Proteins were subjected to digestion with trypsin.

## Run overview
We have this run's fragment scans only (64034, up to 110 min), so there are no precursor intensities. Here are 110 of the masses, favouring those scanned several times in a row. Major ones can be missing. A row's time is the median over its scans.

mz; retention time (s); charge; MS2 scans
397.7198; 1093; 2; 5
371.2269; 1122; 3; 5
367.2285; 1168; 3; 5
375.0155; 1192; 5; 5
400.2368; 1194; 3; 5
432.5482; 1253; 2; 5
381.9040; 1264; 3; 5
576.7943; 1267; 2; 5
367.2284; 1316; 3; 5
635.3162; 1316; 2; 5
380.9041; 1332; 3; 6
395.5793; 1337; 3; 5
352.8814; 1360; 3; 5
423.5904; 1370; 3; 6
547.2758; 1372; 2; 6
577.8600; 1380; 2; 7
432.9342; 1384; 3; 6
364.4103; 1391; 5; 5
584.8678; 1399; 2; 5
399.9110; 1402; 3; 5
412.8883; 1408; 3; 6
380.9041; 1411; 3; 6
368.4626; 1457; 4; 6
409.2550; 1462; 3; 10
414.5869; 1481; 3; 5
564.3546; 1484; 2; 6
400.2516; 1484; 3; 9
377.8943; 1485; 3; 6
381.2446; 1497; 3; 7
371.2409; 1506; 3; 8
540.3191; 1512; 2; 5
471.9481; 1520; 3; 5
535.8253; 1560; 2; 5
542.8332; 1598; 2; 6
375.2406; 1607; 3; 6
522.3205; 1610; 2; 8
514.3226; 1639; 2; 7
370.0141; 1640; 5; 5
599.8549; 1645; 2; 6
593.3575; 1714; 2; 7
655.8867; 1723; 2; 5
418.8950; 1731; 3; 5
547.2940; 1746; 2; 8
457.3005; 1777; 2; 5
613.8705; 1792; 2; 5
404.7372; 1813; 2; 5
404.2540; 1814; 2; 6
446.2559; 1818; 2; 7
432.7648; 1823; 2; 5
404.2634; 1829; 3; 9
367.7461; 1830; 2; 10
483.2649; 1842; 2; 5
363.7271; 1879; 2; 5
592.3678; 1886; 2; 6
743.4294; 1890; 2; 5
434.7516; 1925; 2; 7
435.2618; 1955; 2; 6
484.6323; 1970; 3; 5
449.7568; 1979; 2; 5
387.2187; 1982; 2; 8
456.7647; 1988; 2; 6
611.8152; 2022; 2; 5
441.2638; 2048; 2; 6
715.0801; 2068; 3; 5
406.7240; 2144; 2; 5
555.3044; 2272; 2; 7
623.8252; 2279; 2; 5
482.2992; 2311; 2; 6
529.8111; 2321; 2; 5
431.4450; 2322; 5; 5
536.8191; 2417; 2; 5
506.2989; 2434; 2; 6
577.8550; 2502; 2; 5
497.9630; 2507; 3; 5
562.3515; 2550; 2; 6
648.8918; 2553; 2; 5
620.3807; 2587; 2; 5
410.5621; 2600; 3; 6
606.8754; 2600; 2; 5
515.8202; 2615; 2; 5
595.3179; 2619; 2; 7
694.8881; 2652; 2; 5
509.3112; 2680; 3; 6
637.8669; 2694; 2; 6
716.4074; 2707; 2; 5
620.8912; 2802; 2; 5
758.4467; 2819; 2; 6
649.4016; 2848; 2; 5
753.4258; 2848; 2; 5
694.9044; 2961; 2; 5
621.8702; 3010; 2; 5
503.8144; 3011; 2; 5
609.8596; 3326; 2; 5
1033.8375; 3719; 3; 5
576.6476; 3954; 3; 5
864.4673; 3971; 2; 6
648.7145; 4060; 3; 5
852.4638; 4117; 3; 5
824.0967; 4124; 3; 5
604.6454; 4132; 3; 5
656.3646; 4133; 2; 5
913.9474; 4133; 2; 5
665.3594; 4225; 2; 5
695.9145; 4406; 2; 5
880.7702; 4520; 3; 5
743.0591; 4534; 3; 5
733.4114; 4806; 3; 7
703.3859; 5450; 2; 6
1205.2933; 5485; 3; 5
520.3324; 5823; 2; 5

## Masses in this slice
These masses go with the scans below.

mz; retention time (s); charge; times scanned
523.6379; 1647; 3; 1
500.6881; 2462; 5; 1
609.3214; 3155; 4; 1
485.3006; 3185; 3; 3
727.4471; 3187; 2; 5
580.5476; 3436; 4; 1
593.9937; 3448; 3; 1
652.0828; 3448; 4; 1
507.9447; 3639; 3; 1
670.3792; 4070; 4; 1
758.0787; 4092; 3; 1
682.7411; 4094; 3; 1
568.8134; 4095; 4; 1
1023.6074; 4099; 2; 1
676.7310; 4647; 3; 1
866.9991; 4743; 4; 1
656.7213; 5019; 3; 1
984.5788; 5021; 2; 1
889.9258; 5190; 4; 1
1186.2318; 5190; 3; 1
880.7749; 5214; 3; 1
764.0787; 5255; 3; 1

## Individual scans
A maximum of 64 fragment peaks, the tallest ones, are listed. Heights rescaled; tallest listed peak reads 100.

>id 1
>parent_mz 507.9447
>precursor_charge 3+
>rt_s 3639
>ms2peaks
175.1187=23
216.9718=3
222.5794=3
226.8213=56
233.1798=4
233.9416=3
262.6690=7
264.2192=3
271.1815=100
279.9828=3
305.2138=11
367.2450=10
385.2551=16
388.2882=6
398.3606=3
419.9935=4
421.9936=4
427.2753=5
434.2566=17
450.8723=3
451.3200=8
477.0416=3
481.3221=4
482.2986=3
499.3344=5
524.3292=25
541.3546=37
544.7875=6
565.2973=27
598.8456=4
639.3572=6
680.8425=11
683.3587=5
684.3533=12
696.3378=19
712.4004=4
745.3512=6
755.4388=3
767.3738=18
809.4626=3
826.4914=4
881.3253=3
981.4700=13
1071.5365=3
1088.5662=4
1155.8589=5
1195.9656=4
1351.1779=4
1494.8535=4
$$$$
Labelled peaks:
- 271.1815: y4++
- 541.3546: y4
- 565.2973: b2
- 524.3292: y4-NH3
- 175.1187: y1
- 696.3378: b3
- 767.3738: b4
- 434.2566: b1
- 981.4700: b6
- 305.2138: intact tag
- 367.2450: int. PLR
- 262.6690: y4-NH3++
- 544.7875: y9++
- 639.3572: y5-NH3
- 427.2753: y3-NH3
- 1088.5662: y9
- 826.4914: y7
- 809.4626: y7-NH3
- 1071.5365: y9-NH3
Ranking:
1. [TMTpro]-EMMAVDPLRR - 0.99

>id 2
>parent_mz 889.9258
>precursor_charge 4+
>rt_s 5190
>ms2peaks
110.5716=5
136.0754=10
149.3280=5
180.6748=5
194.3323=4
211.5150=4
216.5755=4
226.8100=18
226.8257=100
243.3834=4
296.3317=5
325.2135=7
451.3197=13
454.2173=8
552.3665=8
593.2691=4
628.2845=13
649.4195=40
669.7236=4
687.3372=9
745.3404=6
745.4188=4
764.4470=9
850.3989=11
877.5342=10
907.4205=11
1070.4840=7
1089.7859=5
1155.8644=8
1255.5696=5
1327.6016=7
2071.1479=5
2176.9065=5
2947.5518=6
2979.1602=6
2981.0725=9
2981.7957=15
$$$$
Labelled peaks:
- 649.4195: y3
- 451.3197: y1
- 907.4205: b7
- 850.3989: b6
- 136.0754: imm Y
- 877.5342: y5
- 764.4470: y4
- 687.3372: b5
- 552.3665: y2
- 325.2135: y3++
- 1070.4840: b8
- 1255.5696: b10
Ranking:
1. [TMTpro]-GGD[Dehydrated]GNYGYNAATEEYGNMIDMGILDPTK[TMTpro] - 0.35

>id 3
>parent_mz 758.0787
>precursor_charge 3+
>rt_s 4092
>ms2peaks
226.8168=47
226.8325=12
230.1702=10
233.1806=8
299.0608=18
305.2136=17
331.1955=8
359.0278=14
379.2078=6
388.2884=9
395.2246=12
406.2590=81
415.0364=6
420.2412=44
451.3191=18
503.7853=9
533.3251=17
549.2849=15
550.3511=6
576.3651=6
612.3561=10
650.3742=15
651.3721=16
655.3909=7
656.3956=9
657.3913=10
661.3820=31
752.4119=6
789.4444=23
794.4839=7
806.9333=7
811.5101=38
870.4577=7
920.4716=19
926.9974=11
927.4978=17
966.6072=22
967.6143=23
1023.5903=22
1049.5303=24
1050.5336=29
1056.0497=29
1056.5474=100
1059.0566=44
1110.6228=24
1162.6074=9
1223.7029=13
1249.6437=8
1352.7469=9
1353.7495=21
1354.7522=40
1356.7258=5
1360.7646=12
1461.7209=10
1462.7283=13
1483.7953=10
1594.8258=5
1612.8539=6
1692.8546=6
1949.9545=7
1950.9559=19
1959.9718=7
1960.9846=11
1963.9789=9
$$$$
Labelled peaks:
- 406.2590: y4++
- 420.2412: b1
- 811.5101: y4
- 661.3820: b3
- 1050.5336: b6 iso1
- 1049.5303: b6
- 1110.6228: y7
- 789.4444: b4
- 1023.5903: y6
- 451.3191: y1
- 533.3251: b2
- 927.4978: y13++ iso1
- 305.2136: intact tag
- 1462.7283: b10 iso1
- 1223.7029: y8
- 926.9974: y13++
- 612.3561: y8++
- 1483.7953: y10
- 1461.7209: b10
- 503.7853: y6-NH3++
- 1162.6074: b7
- 1352.7469: y9
- 1249.6437: b8
- 794.4839: y4-NH3
- 870.4577: y12++
- 1594.8258: y11-NH3
Ranking:
1. [TMTpro]-DLQQMEISPDGFRK[TMTpro] - 0.99

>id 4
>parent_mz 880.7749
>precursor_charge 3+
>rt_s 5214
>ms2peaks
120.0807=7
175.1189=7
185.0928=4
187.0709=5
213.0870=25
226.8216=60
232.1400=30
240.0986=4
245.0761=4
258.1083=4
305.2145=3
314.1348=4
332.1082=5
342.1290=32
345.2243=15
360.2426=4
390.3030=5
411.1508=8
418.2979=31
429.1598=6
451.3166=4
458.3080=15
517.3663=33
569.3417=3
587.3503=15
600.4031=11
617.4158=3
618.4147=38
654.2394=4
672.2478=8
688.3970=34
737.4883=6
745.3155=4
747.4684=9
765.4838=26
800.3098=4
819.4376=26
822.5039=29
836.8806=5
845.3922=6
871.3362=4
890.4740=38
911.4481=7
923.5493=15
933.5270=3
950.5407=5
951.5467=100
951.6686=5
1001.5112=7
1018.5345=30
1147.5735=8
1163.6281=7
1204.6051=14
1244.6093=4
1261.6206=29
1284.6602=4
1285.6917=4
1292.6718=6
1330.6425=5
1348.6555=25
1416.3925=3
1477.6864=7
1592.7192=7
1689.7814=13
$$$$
Labelled peaks:
- 951.5467: b6
- 890.4740: y8
- 618.4147: b3
- 688.3970: y6
- 517.3663: b2
- 342.1290: int. EPD
- 418.2979: b1
- 232.1400: y2
- 1018.5345: y9
- 822.5039: b5
- 1261.6206: y12
- 819.4376: y7
- 765.4838: b4
- 1348.6555: y13
- 213.0870: int. PD
- 923.5493: a6
- 345.2243: y3
- 587.3503: y5
- 458.3080: y4
- 1204.6051: y11
- 1689.7814: y16
- 600.4031: b3-H2O
- 747.4684: b4-H2O
- 1147.5735: y10
- 1477.6864: y14
- 175.1189: y1
- 1592.7192: y15
- 120.0807: imm F
- 1001.5112: y9-NH3
- 1163.6281: b8
- 737.4883: a4
- 1292.6718: b9
- 429.1598: int. PDES
- 845.3922: y16++
- 187.0709: int. GE
- 332.1082: int. DES
- 1330.6425: y13-H2O
- 390.3030: a1
- 836.8806: y16-NH3++
- 245.0761: int. DE
- 185.0928: int. PD-CO
- 258.1083: int. EQ
- 240.0986: int. EQ-H2O
- 569.3417: y5-H2O
- 305.2145: intact tag
- 933.5270: b6-H2O
Ranking:
1. [TMTpro]-LVTFGEPDESGGEQAMTELLGR - 0.99

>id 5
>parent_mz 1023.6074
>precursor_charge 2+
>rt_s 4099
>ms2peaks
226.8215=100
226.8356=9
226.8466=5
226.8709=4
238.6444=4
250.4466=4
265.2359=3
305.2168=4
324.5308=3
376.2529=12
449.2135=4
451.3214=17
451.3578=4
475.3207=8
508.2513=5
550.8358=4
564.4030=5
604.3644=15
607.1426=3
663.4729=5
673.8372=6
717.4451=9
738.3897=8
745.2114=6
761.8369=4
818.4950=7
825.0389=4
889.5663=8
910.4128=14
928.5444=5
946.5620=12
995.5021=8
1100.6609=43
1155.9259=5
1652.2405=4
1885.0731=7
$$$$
Labelled peaks:
- 1100.6609: y8
- 451.3214: y1
- 604.3644: b3
- 946.5620: b6
- 376.2529: b1
- 717.4451: b4
- 475.3207: b2
- 889.5663: y5
- 818.4950: b5
- 564.4030: y2
- 928.5444: b6-H2O
- 663.4729: y3
- 305.2168: intact tag
- 550.8358: y8++
Ranking:
1. [TMTpro]-AVEITQPGGPEVLK[TMTpro] - 0.99

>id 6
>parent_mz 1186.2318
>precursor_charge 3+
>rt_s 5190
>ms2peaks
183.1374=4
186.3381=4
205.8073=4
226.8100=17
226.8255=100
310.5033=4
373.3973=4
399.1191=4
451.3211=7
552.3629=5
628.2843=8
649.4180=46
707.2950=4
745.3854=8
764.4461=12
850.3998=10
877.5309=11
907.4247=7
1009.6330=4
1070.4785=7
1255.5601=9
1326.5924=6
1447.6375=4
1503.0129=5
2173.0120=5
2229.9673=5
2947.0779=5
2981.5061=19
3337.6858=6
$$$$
Labelled peaks:
- 649.4180: y3
- 764.4461: y4
- 877.5309: y5
- 850.3998: b6
- 1255.5601: b10
- 451.3211: y1
- 907.4247: b7
- 1070.4785: b8
- 1326.5924: b11
- 552.3629: y2
Ranking:
1. [TMTpro]-GGD[Dehydrated]GNYGYNAATEEYGNMIDMGILDPTK[TMTpro] - 0.35

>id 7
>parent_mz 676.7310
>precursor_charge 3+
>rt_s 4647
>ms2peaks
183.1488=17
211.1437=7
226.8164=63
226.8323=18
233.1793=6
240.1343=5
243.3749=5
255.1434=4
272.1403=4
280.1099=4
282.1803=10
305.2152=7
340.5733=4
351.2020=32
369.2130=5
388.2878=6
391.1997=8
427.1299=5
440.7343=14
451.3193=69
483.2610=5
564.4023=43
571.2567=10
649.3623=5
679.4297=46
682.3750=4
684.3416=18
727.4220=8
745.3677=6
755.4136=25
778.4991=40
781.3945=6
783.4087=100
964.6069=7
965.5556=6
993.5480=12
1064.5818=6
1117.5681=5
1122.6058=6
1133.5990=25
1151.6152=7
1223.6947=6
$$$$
Labelled peaks:
- 783.4087: b7
- 451.3193: y1
- 679.4297: y3
- 564.4023: y2
- 778.4991: y4
- 1133.5990: b11-H2O
- 755.4136: a7
- 684.3416: b6
- 183.1488: int. PI-CO
- 440.7343: b8++
- 993.5480: b9
- 571.2567: b5
- 282.1803: int. PIA
- 964.6069: y6
- 211.1437: int. PI
- 305.2152: intact tag
- 1151.6152: b11
- 1064.5818: b10
- 965.5556: a9
- 369.2130: int. PIAS
Ranking:
1. NNRGELVPIASVVDIK[TMTpro] - 0.99

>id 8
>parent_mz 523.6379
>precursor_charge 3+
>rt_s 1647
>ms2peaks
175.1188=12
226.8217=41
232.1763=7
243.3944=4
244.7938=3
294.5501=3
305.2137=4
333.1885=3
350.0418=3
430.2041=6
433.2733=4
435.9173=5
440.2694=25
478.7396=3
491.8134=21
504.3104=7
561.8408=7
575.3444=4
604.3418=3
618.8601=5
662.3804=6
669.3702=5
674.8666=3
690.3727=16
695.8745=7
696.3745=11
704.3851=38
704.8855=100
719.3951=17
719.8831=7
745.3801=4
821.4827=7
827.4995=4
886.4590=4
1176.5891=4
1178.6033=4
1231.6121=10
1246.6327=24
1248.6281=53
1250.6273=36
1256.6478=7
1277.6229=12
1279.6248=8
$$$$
Labelled peaks:
- 440.2694: y5++
- 690.3727: b5
- 175.1188: y1
- 561.8408: b6++
- 504.3104: b3
- 662.3804: b8++
- 430.2041: y4-NH3
- 618.8601: b7++
- 575.3444: b4
- 305.2137: intact tag
- 433.2733: b2
- 604.3418: y9++
- 333.1885: y3
Ranking:
1. [TMTpro]-GAAADK[TMTpro]NSAR - 0.99

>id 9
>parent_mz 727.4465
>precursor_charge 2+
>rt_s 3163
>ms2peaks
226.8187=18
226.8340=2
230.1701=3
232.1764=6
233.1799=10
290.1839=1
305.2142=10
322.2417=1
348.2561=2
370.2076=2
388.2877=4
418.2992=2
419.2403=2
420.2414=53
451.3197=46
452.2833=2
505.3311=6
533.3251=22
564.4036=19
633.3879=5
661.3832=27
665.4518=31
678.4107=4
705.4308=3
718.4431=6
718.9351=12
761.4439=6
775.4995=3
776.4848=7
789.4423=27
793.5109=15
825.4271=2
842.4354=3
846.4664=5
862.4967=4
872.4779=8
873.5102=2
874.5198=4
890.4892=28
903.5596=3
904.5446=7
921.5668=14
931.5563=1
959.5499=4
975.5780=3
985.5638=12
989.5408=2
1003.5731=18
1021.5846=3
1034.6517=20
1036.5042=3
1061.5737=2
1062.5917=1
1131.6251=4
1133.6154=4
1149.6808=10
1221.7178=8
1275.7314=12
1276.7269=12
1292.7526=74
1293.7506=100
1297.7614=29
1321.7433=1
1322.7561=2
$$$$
Labelled peaks:
- 420.2414: b1
- 451.3197: y1
- 665.4518: y3
- 890.4892: b5
- 661.3832: b3
- 789.4423: b4
- 533.3251: b2
- 1034.6517: y6
- 564.4036: y2
- 1003.5731: b6
- 793.5109: y4
- 921.5668: y5
- 718.9351: p-NH3++
- 985.5638: b6-H2O
- 305.2142: intact tag
- 872.4779: b5-H2O
- 776.4848: y4-NH3
- 904.5446: y5-NH3
- 718.4431: p-H2O++
- 505.3311: a2
- 761.4439: a4
- 633.3879: a3
- 862.4967: a5
- 975.5780: a6
- 775.4995: y4-H2O
- 903.5596: y5-H2O
- 370.2076: int. IQQ
- 452.2833: y5-H2O++
Ranking:
1. [TMTpro]-DIQQTIK[TMTpro] - 0.99

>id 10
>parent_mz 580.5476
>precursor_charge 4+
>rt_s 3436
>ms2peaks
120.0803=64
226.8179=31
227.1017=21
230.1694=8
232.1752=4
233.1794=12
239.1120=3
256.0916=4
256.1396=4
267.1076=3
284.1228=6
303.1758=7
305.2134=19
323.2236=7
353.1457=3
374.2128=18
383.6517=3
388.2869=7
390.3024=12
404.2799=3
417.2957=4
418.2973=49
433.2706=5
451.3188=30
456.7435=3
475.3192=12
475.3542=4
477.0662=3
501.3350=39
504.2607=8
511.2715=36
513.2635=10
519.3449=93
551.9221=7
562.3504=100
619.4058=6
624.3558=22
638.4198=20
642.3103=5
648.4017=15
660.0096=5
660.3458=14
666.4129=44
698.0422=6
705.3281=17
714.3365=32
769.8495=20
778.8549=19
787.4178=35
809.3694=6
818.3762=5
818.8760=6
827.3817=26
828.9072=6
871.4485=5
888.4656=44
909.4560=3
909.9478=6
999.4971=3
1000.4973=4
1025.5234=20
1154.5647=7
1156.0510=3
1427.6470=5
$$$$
Labelled peaks:
- 519.3449: b2
- 120.0803: imm F
- 418.2973: b1
- 666.4129: b3
- 888.4656: y7
- 501.3350: b2-H2O
- 511.2715: y4
- 787.4178: y6
- 714.3365: y12++
- 827.3817: y14++
- 624.3558: y5
- 227.1017: int. PE
- 769.8495: y13-H2O++
- 1025.5234: y8
- 638.4198: a3
- 778.8549: y13++
- 305.2134: intact tag
- 374.2128: y3
- 705.3281: y12-H2O++
- 648.4017: b3-H2O
- 390.3024: a1
- 513.2635: y8++
- 504.2607: y8-H2O++
- 551.9221: y14+++
- 1154.5647: y9
- 303.1758: y2
- 284.1228: int. PEG
- 818.8760: y14-H2O++ iso1
- 642.3103: y10++
- 818.3762: y14-H2O++
- 256.1396: y4++
- 267.1076: int. EH
- 239.1120: int. HT
Ranking:
1. [TMTpro]-ITFPEGSEEHTYLHAQR - 0.99

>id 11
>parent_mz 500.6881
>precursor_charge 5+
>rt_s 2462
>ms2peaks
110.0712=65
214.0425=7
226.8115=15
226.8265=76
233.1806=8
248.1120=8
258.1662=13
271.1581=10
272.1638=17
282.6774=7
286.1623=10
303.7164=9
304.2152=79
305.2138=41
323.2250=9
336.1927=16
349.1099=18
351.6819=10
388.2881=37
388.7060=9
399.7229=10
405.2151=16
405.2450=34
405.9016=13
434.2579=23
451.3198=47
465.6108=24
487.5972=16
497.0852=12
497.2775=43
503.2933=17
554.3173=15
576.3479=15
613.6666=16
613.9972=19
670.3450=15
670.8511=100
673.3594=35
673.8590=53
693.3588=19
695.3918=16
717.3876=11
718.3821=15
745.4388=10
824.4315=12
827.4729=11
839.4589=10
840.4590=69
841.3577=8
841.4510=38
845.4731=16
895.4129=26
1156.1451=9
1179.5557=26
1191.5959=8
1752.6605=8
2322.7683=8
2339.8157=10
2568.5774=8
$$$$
Labelled peaks:
- 110.0712: imm H
- 451.3198: y1
- 497.2775: b6++
- 305.2138: intact tag
- 434.2579: b1
- 405.2151: b4++
- 695.3918: y3
- 824.4315: y4
- 497.0852: p-H2O^5
- 286.1623: b2++
Ranking:
1. [TMTpro]-EHTHLALHK[TMTpro]EDEK[TMTpro] - 0.99

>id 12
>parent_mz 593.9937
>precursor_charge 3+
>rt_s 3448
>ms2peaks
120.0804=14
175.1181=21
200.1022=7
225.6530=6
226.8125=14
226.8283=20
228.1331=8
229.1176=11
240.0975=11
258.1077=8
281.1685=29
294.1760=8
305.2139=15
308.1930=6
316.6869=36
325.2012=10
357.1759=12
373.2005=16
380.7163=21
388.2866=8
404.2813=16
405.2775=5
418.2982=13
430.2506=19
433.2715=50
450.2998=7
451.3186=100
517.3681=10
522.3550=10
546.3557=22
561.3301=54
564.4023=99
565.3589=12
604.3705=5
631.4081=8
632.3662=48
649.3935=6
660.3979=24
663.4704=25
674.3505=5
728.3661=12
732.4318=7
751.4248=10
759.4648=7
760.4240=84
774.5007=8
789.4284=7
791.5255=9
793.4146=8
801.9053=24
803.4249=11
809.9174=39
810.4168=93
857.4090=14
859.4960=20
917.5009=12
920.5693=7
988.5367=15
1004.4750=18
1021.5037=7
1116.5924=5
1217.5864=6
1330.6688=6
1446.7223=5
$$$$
Labelled peaks:
- 433.2715: b1
- 660.3979: b3
- 546.3557: b2
- 175.1181: y1
- 1004.4750: y8-NH3
- 373.2005: y6++
- 305.2139: intact tag
- 857.4090: y7-NH3
- 120.0804: imm F
- 728.3661: y6-NH3
- 803.4249: b11++
- 759.4648: b4
- 1021.5037: y8
- 1330.6688: y11-NH3
- 1217.5864: y10-NH3
- 674.3505: y11++
- 405.2775: a1
Ranking:
1. [TMTpro]-QLNVFEGERVER - 0.99

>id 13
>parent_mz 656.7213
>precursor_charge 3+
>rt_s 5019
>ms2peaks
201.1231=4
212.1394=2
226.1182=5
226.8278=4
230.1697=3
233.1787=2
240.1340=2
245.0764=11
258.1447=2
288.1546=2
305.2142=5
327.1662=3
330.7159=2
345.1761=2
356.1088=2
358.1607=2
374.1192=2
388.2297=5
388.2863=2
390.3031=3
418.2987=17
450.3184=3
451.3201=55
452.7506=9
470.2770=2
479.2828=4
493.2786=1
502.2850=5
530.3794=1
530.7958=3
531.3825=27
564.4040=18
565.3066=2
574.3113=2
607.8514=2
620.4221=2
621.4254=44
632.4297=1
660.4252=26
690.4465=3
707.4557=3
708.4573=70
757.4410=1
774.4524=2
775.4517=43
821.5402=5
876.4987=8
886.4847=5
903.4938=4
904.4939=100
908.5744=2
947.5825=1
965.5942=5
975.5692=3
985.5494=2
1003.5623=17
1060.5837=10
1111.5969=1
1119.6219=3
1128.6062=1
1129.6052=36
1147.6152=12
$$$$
Labelled peaks:
- 904.4939: b5
- 708.4573: y4
- 451.3201: y1
- 621.4254: y3
- 775.4517: b4
- 1129.6052: b8-H2O
- 531.3825: b2
- 660.4252: b3
- 564.4040: y2
- 418.2987: b1
- 1003.5623: b6
- 1147.6152: b8
- 245.0764: int. ED
- 1060.5837: b7
- 876.4987: a5
- 965.5942: y7
- 821.5402: y5
- 886.4847: b5-H2O
- 305.2142: intact tag
- 201.1231: int. SI
- 390.3031: a1
- 690.4465: y4-H2O
- 975.5692: a6
- 1119.6219: a8
- 240.1340: int. GSI-H2O
- 356.1088: int. EDE-H2O
- 358.1607: int. IED
- 345.1761: int. GSIS
- 908.5744: y6
- 374.1192: int. EDE
- 288.1546: int. SIS
- 258.1447: int. GSI
- 985.5494: b6-H2O
- 947.5825: y7-H2O
- 632.4297: a3
- 757.4410: b4-H2O
Ranking:
1. [TMTpro]-LIEDEVGSISGLK[TMTpro] - 0.99

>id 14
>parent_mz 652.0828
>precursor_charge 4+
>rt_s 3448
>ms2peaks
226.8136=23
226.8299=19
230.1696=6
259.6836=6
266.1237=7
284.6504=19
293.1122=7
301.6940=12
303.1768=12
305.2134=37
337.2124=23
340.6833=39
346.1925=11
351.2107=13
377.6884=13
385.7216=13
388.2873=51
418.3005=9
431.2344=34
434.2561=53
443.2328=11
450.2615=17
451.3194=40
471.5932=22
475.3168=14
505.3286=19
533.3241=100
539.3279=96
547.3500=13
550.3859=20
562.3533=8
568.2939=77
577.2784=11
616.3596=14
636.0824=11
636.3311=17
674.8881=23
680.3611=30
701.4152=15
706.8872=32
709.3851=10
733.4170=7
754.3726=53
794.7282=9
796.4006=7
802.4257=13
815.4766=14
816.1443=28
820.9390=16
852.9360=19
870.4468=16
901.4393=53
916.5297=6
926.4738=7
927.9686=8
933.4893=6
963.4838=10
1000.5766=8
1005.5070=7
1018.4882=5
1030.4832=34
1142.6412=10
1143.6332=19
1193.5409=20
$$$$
Labelled peaks:
- 533.3241: b2
- 568.2939: y4
- 434.2561: b1
- 901.4393: y6
- 754.3726: y5
- 305.2134: intact tag
- 1030.4832: y7
- 431.2344: y3
- 706.8872: b7++
- 680.3611: b3
- 1193.5409: y8
- 852.9360: b9++
- 505.3286: a2
- 284.6504: y4++
- 636.3311: p-CH4SO++++ iso1
- 870.4468: y10++
- 616.3596: b3-CH4SO
- 547.3500: int. NK[TMTpro]
- 802.4257: b5-CH4SO
- 377.6884: y5++
- 303.1768: y2
- 636.0824: p-CH4SO++++
- 963.4838: y12++
- 927.9686: y11++
- 733.4170: int. ADNK[TMTpro]
- 926.4738: b10++
- 266.1237: int. HQ
- 293.1122: int. YE
Ranking:
1. [TMTpro]-EVM[Oxidation]ADNK[TMTpro]YEFWHQQR - 0.99

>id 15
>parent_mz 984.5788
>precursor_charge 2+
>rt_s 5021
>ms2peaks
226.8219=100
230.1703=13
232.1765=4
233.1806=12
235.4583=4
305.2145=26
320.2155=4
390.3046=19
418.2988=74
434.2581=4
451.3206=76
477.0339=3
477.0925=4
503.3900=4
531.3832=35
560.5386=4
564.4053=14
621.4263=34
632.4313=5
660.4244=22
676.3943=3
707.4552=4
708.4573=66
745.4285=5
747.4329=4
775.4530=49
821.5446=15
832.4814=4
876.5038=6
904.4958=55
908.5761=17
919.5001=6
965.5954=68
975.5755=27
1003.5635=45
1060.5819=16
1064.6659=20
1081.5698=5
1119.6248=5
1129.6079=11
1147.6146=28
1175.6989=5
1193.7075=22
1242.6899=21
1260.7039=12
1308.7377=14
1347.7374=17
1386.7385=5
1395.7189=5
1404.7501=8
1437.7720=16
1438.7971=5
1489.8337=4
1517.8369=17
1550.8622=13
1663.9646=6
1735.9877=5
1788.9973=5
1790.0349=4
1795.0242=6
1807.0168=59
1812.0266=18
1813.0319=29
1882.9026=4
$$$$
The same neutral mass as scan 13, in a different charge state and at about the same time. Recurring here: that scan's b8, y1, y2, y3, y4, y5, y6 and y7.
Labelled peaks:
- 451.3206: y1
- 418.2988: b1
- 965.5954: y7
- 708.4573: y4
- 904.4958: b5
- 775.4530: b4
- 1003.5635: b6
- 531.3832: b2
- 621.4263: y3
- 1147.6146: b8
- 975.5755: p-H2O++
- 305.2145: intact tag
- 660.4244: b3
- 1193.7075: y9
- 1242.6899: b9-H2O
- 1064.6659: y8
- 390.3046: a1
- 908.5761: y6
- 1517.8369: b12
- 1347.7374: b10
- 1060.5819: b7
- 1437.7720: y11
- 821.5446: y5
- 1308.7377: y10
- 564.4053: y2
- 1550.8622: y12
- 1260.7039: b9
- 1129.6079: b8-H2O
- 1404.7501: b11
- 876.5038: a5
- 1119.6248: a8
- 1175.6989: y9-H2O
- 632.4313: a3
- 1386.7385: b11-H2O
- 503.3900: a2
Ranking:
1. [TMTpro]-LIEDEVGSISGLK[TMTpro] - 0.99

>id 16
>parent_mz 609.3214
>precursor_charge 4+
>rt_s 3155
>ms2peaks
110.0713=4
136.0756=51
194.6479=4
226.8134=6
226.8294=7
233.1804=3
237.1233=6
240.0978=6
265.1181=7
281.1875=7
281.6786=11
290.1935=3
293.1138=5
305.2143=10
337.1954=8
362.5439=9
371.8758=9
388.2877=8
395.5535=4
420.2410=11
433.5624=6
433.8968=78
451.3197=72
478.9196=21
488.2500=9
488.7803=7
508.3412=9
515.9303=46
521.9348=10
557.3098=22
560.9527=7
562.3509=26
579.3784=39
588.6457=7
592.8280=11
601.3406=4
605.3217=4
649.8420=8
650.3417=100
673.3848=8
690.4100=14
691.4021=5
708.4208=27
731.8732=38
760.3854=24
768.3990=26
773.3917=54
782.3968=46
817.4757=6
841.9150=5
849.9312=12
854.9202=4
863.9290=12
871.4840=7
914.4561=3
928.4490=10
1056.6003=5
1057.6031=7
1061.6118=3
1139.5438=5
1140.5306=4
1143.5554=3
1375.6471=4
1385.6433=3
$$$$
Labelled peaks:
- 650.3417: b9++
- 433.8968: b9+++
- 451.3197: y1
- 773.3917: b11-H2O++
- 136.0756: imm Y
- 782.3968: b11++
- 579.3784: y2
- 731.8732: b10++
- 708.4208: y3
- 562.3509: y2-NH3
- 557.3098: b7++
- 690.4100: y3-H2O
- 863.9290: b12++
- 592.8280: b8++
- 281.6786: y2-NH3++
- 420.2410: b1
- 521.9348: b11+++
- 928.4490: b13++
- 305.2143: intact tag
- 488.2500: b10+++
- 371.8758: b7+++
- 265.1181: int. YT
- 488.7803: b6++
- 871.4840: y4
- 237.1233: int. YT-CO
- 293.1138: int. YE
- 395.5535: b8+++
- 854.9202: b12-H2O++
- 110.0713: imm H
- 290.1935: y2++
Ranking:
1. [TMTpro]-DVFRPGHADYTYEQK[TMTpro] - 0.99

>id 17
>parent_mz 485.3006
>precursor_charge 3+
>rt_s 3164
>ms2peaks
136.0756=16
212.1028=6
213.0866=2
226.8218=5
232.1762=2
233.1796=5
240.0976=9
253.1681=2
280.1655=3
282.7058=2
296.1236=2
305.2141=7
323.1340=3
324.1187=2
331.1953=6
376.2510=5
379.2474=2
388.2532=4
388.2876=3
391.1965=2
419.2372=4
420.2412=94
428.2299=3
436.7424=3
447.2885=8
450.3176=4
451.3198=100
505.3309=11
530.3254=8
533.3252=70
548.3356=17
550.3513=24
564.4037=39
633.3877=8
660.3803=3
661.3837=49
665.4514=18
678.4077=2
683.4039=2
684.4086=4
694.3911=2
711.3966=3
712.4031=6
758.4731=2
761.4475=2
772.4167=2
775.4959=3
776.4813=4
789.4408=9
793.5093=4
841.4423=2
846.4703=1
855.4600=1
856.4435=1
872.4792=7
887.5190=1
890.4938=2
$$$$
Same neutral mass as scan 9, in a different charge state and at about the same time. Shared peaks include that scan's b2, b3, b4, b5, y1, y2, y3 and y4.
Labelled peaks:
- 451.3198: y1
- 420.2412: b1
- 533.3252: b2
- 661.3837: b3
- 564.4037: y2
- 665.4514: y3
- 505.3309: a2
- 789.4408: b4
- 633.3877: a3
- 872.4792: b5-H2O
- 305.2141: intact tag
- 776.4813: y4-NH3
- 793.5093: y4
- 388.2532: y4-H2O++
- 775.4959: y4-H2O
- 890.4938: b5
- 282.7058: y2++
- 761.4475: a4
- 772.4167: b4-NH3
Ranking:
1. [TMTpro]-DIQQTIK[TMTpro] - 0.99

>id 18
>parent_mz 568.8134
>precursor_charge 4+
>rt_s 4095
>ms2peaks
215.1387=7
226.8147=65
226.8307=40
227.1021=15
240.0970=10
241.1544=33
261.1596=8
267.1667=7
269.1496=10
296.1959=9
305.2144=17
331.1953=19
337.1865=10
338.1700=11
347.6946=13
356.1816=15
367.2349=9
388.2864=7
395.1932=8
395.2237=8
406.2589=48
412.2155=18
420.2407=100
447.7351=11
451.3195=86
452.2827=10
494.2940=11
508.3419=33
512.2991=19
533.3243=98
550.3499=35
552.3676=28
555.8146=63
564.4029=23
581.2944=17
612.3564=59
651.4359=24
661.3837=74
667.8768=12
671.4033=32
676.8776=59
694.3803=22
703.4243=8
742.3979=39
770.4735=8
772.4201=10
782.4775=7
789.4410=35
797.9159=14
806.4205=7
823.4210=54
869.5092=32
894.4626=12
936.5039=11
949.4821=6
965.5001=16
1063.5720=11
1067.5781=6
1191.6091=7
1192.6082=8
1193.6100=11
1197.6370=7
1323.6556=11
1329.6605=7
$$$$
The same neutral mass as scan 3, in a different charge state and at about the same time. Shared peaks include scan 3's b1, b2, b3, b4, y1, y4++ and y8++.
Labelled peaks:
- 420.2407: b1
- 533.3243: b2
- 451.3195: y1
- 661.3837: b3
- 555.8146: y7++
- 676.8776: y9++
- 612.3564: y8++
- 406.2589: y4++
- 742.3979: y10++
- 789.4410: b4
- 512.2991: y6++
- 305.2144: intact tag
- 797.9159: y11-NH3++
- 667.8768: y9-H2O++
- 772.4201: b4-NH3
- 806.4205: y11++
- 1329.6605: b9-NH3
Ranking:
1. [TMTpro]-DLQQMEISPDGFRK[TMTpro] - 0.99
Apparently also in the isolation window: [TMTpro]-EM[Oxidation]LEIVYGK[TMTpro] [z=3] - y2 508.3419, b2 581.2944, y3 671.4033, b3 694.3803, y4 770.4735, b4 823.4210, b5 936.5039

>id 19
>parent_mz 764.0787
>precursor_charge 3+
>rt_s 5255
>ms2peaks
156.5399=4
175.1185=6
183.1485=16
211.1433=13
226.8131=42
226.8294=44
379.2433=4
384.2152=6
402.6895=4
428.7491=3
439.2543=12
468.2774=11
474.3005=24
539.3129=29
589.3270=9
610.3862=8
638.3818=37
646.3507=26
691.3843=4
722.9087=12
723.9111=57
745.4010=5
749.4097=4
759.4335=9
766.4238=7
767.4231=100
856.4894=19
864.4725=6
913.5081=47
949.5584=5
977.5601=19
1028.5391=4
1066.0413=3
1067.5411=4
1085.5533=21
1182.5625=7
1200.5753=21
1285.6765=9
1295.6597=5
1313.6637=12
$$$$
Labelled peaks:
- 767.4231: b4
- 913.5081: y9
- 638.3818: b3
- 539.3129: b2
- 646.3507: y6
- 474.3005: y4
- 1200.5753: y12
- 1085.5533: y11
- 856.4894: y8
- 977.5601: b6
- 183.1485: int. PL-CO
- 211.1433: int. PL
- 1313.6637: y13
- 439.2543: int. VEPL
- 468.2774: b1
- 759.4335: y7
- 589.3270: y5
- 610.3862: a3
- 1182.5625: y12-H2O
- 864.4725: b5
- 175.1185: y1
- 1295.6597: y13-H2O
- 949.5584: a6
- 749.4097: b4-H2O
- 1028.5391: y10
- 1067.5411: y11-H2O
- 428.7491: y8++
Ranking:
1. [TMTpro]-YAVEPLLDGDGPLGDLSVR - 0.99

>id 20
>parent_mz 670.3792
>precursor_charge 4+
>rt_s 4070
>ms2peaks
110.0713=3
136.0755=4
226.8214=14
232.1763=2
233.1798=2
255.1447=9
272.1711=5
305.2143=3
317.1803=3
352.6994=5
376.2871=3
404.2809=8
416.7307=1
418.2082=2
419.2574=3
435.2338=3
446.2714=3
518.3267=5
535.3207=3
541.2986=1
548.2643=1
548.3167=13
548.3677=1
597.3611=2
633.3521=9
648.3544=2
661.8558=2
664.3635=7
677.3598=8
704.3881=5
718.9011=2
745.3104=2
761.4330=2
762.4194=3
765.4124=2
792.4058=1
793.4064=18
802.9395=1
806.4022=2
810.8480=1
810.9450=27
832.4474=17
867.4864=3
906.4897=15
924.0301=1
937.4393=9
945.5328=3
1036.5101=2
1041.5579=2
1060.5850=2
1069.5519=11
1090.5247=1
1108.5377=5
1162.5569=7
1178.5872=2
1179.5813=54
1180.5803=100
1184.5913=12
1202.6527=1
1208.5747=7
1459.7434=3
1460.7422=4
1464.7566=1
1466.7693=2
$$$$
Labelled peaks:
- 810.9450: y12++
- 832.4474: b5
- 633.3521: b3
- 704.3881: b4
- 518.3267: b2
- 945.5328: b6
- 762.4194: y11++
- 867.4864: y13++
- 446.2714: y4
- 305.2143: intact tag
- 419.2574: b1
- 718.9011: y10++
- 597.3611: y8++
- 924.0301: y14++
Ranking:
1. [TMTpro]-NVDAQLLPSNESLK[TMTpro]DTVAR - 0.99
Apparently also in the isolation window: [TMTpro]-VMEELYPR [z=2] - y2 272.1711, y3 435.2338, b2 535.3207, y4 548.3167, b3 664.3635, y5 677.3598, b4 793.4064, y6 806.4022, b5 906.4897, y7 937.4393, b6 1069.5519

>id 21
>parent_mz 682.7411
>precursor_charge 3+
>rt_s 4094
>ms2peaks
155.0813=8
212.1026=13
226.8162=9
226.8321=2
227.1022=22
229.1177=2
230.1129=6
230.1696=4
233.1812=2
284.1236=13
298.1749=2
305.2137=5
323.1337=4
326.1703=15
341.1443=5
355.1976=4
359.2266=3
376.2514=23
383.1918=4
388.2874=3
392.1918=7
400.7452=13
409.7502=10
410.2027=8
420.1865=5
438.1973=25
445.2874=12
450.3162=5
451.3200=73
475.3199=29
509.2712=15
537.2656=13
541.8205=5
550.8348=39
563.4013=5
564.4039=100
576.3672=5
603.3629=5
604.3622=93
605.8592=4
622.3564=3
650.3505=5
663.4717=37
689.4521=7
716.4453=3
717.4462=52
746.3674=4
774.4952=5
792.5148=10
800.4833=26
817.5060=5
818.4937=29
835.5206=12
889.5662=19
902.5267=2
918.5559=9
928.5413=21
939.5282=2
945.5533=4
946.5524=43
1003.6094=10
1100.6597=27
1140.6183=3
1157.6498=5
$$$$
Same neutral mass as scan 5, in a different charge state and at about the same time. Recurring here: scan 5's b5, b6, y1, y2, y3, y5, y8 and y8++.
Labelled peaks:
- 564.4039: y2
- 604.3622: b3
- 451.3200: y1
- 717.4462: b4
- 946.5524: b6
- 550.8348: y8++
- 663.4717: y3
- 475.3199: b2
- 818.4937: b5
- 1100.6597: y8
- 800.4833: b5-H2O
- 438.1973: int. PGGPE
- 376.2514: b1
- 227.1022: int. PE
- 928.5413: b6-H2O
- 889.5662: y5
- 326.1703: int. PEV
- 212.1026: int. PGG
- 537.2656: int. PGGPEV
- 284.1236: int. GPE
- 445.2874: y5++
- 792.5148: y4
- 1003.6094: y7
- 918.5559: a6
- 155.0813: int. PG
- 689.4521: a4
- 230.1129: int. TQ
- 576.3672: a3
- 1157.6498: b9
- 341.1443: int. GGPE
- 305.2137: intact tag
- 383.1918: int. GPEV
- 605.8592: y9-H2O++
- 1140.6183: b9-NH3
- 229.1177: int. VE
Ranking:
1. [TMTpro]-AVEITQPGGPEVLK[TMTpro] - 0.99

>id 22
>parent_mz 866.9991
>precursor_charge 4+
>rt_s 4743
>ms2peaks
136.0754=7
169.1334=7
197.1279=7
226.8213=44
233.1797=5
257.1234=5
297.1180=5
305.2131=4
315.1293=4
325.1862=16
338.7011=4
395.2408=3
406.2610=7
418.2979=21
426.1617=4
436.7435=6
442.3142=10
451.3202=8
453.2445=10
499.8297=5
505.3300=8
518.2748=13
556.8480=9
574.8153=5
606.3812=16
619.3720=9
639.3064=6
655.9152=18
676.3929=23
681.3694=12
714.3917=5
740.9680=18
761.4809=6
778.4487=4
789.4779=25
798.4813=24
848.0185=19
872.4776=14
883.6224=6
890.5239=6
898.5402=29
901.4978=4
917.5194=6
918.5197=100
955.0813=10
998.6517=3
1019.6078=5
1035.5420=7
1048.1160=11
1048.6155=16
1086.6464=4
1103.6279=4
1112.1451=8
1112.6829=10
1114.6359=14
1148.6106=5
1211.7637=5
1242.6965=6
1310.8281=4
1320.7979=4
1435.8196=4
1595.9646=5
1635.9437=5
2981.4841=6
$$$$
Labelled peaks:
- 918.5197: b6
- 898.5402: y11++
- 789.4779: b5
- 798.4813: y9++
- 676.3929: b4
- 848.0185: y10++
- 740.9680: y8++
- 655.9152: y6++
- 606.3812: y5++
- 325.1862: int. PVQ
- 1048.6155: y14++ iso1
- 1114.6359: b8
- 1048.1160: y14++
- 955.0813: y12++
- 442.3142: y2++
- 1112.6829: y4
- 453.2445: int. PVQQ
- 619.3720: b3
- 556.8480: y4++
- 1112.1451: y15++
- 451.3202: y1
- 505.3300: b2
- 197.1279: int. PV
- 169.1334: int. PV-CO
- 406.2610: b1
- 883.6224: y2
- 890.5239: a6
- 639.3064: int. PVQQGE
- 761.4809: a5
- 1242.6965: b9
- 297.1180: int. QGE-H2O
- 1211.7637: y5
- 1595.9646: y9
- 499.8297: y3++
- 1019.6078: y13++
- 257.1234: int. QQ
- 305.2131: intact tag
- 901.4978: b6-NH3
- 1310.8281: y6
- 1103.6279: y15-NH3++
- 1086.6464: a8
- 315.1293: int. QGE
- 998.6517: y3
Ranking:
1. [TMTpro]-TVNGLEPVQQGEITVDGIVVNDK[TMTpro]K[TMTpro] - 0.99

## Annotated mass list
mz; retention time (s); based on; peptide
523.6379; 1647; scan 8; [TMTpro]-GAAADK[TMTpro]NSAR
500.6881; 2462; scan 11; [TMTpro]-EHTHLALHK[TMTpro]EDEK[TMTpro]
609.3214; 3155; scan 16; [TMTpro]-DVFRPGHADYTYEQK[TMTpro]
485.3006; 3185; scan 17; [TMTpro]-DIQQTIK[TMTpro]
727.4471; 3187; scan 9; [TMTpro]-DIQQTIK[TMTpro]
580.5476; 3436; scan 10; [TMTpro]-ITFPEGSEEHTYLHAQR
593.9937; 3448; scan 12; [TMTpro]-QLNVFEGERVER
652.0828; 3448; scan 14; [TMTpro]-EVM[Oxidation]ADNK[TMTpro]YEFWHQQR
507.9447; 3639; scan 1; [TMTpro]-EMMAVDPLRR
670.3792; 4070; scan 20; [TMTpro]-NVDAQLLPSNESLK[TMTpro]DTVAR
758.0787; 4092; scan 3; [TMTpro]-DLQQMEISPDGFRK[TMTpro]
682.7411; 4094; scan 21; [TMTpro]-AVEITQPGGPEVLK[TMTpro]
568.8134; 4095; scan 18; [TMTpro]-DLQQMEISPDGFRK[TMTpro]
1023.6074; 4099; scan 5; [TMTpro]-AVEITQPGGPEVLK[TMTpro]
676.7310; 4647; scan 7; NNRGELVPIASVVDIK[TMTpro]
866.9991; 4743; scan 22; [TMTpro]-TVNGLEPVQQGEITVDGIVVNDK[TMTpro]K[TMTpro]
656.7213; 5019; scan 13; [TMTpro]-LIEDEVGSISGLK[TMTpro]
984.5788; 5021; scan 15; [TMTpro]-LIEDEVGSISGLK[TMTpro]
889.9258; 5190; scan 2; [TMTpro]-GGD[Dehydrated]GNYGYNAATEEYGNMIDMGILDPTK[TMTpro] (only a guess)
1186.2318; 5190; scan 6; [TMTpro]-GGD[Dehydrated]GNYGYNAATEEYGNMIDMGILDPTK[TMTpro] (only a guess)
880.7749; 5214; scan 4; [TMTpro]-LVTFGEPDESGGEQAMTELLGR
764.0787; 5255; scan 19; [TMTpro]-YAVEPLLDGDGPLGDLSVR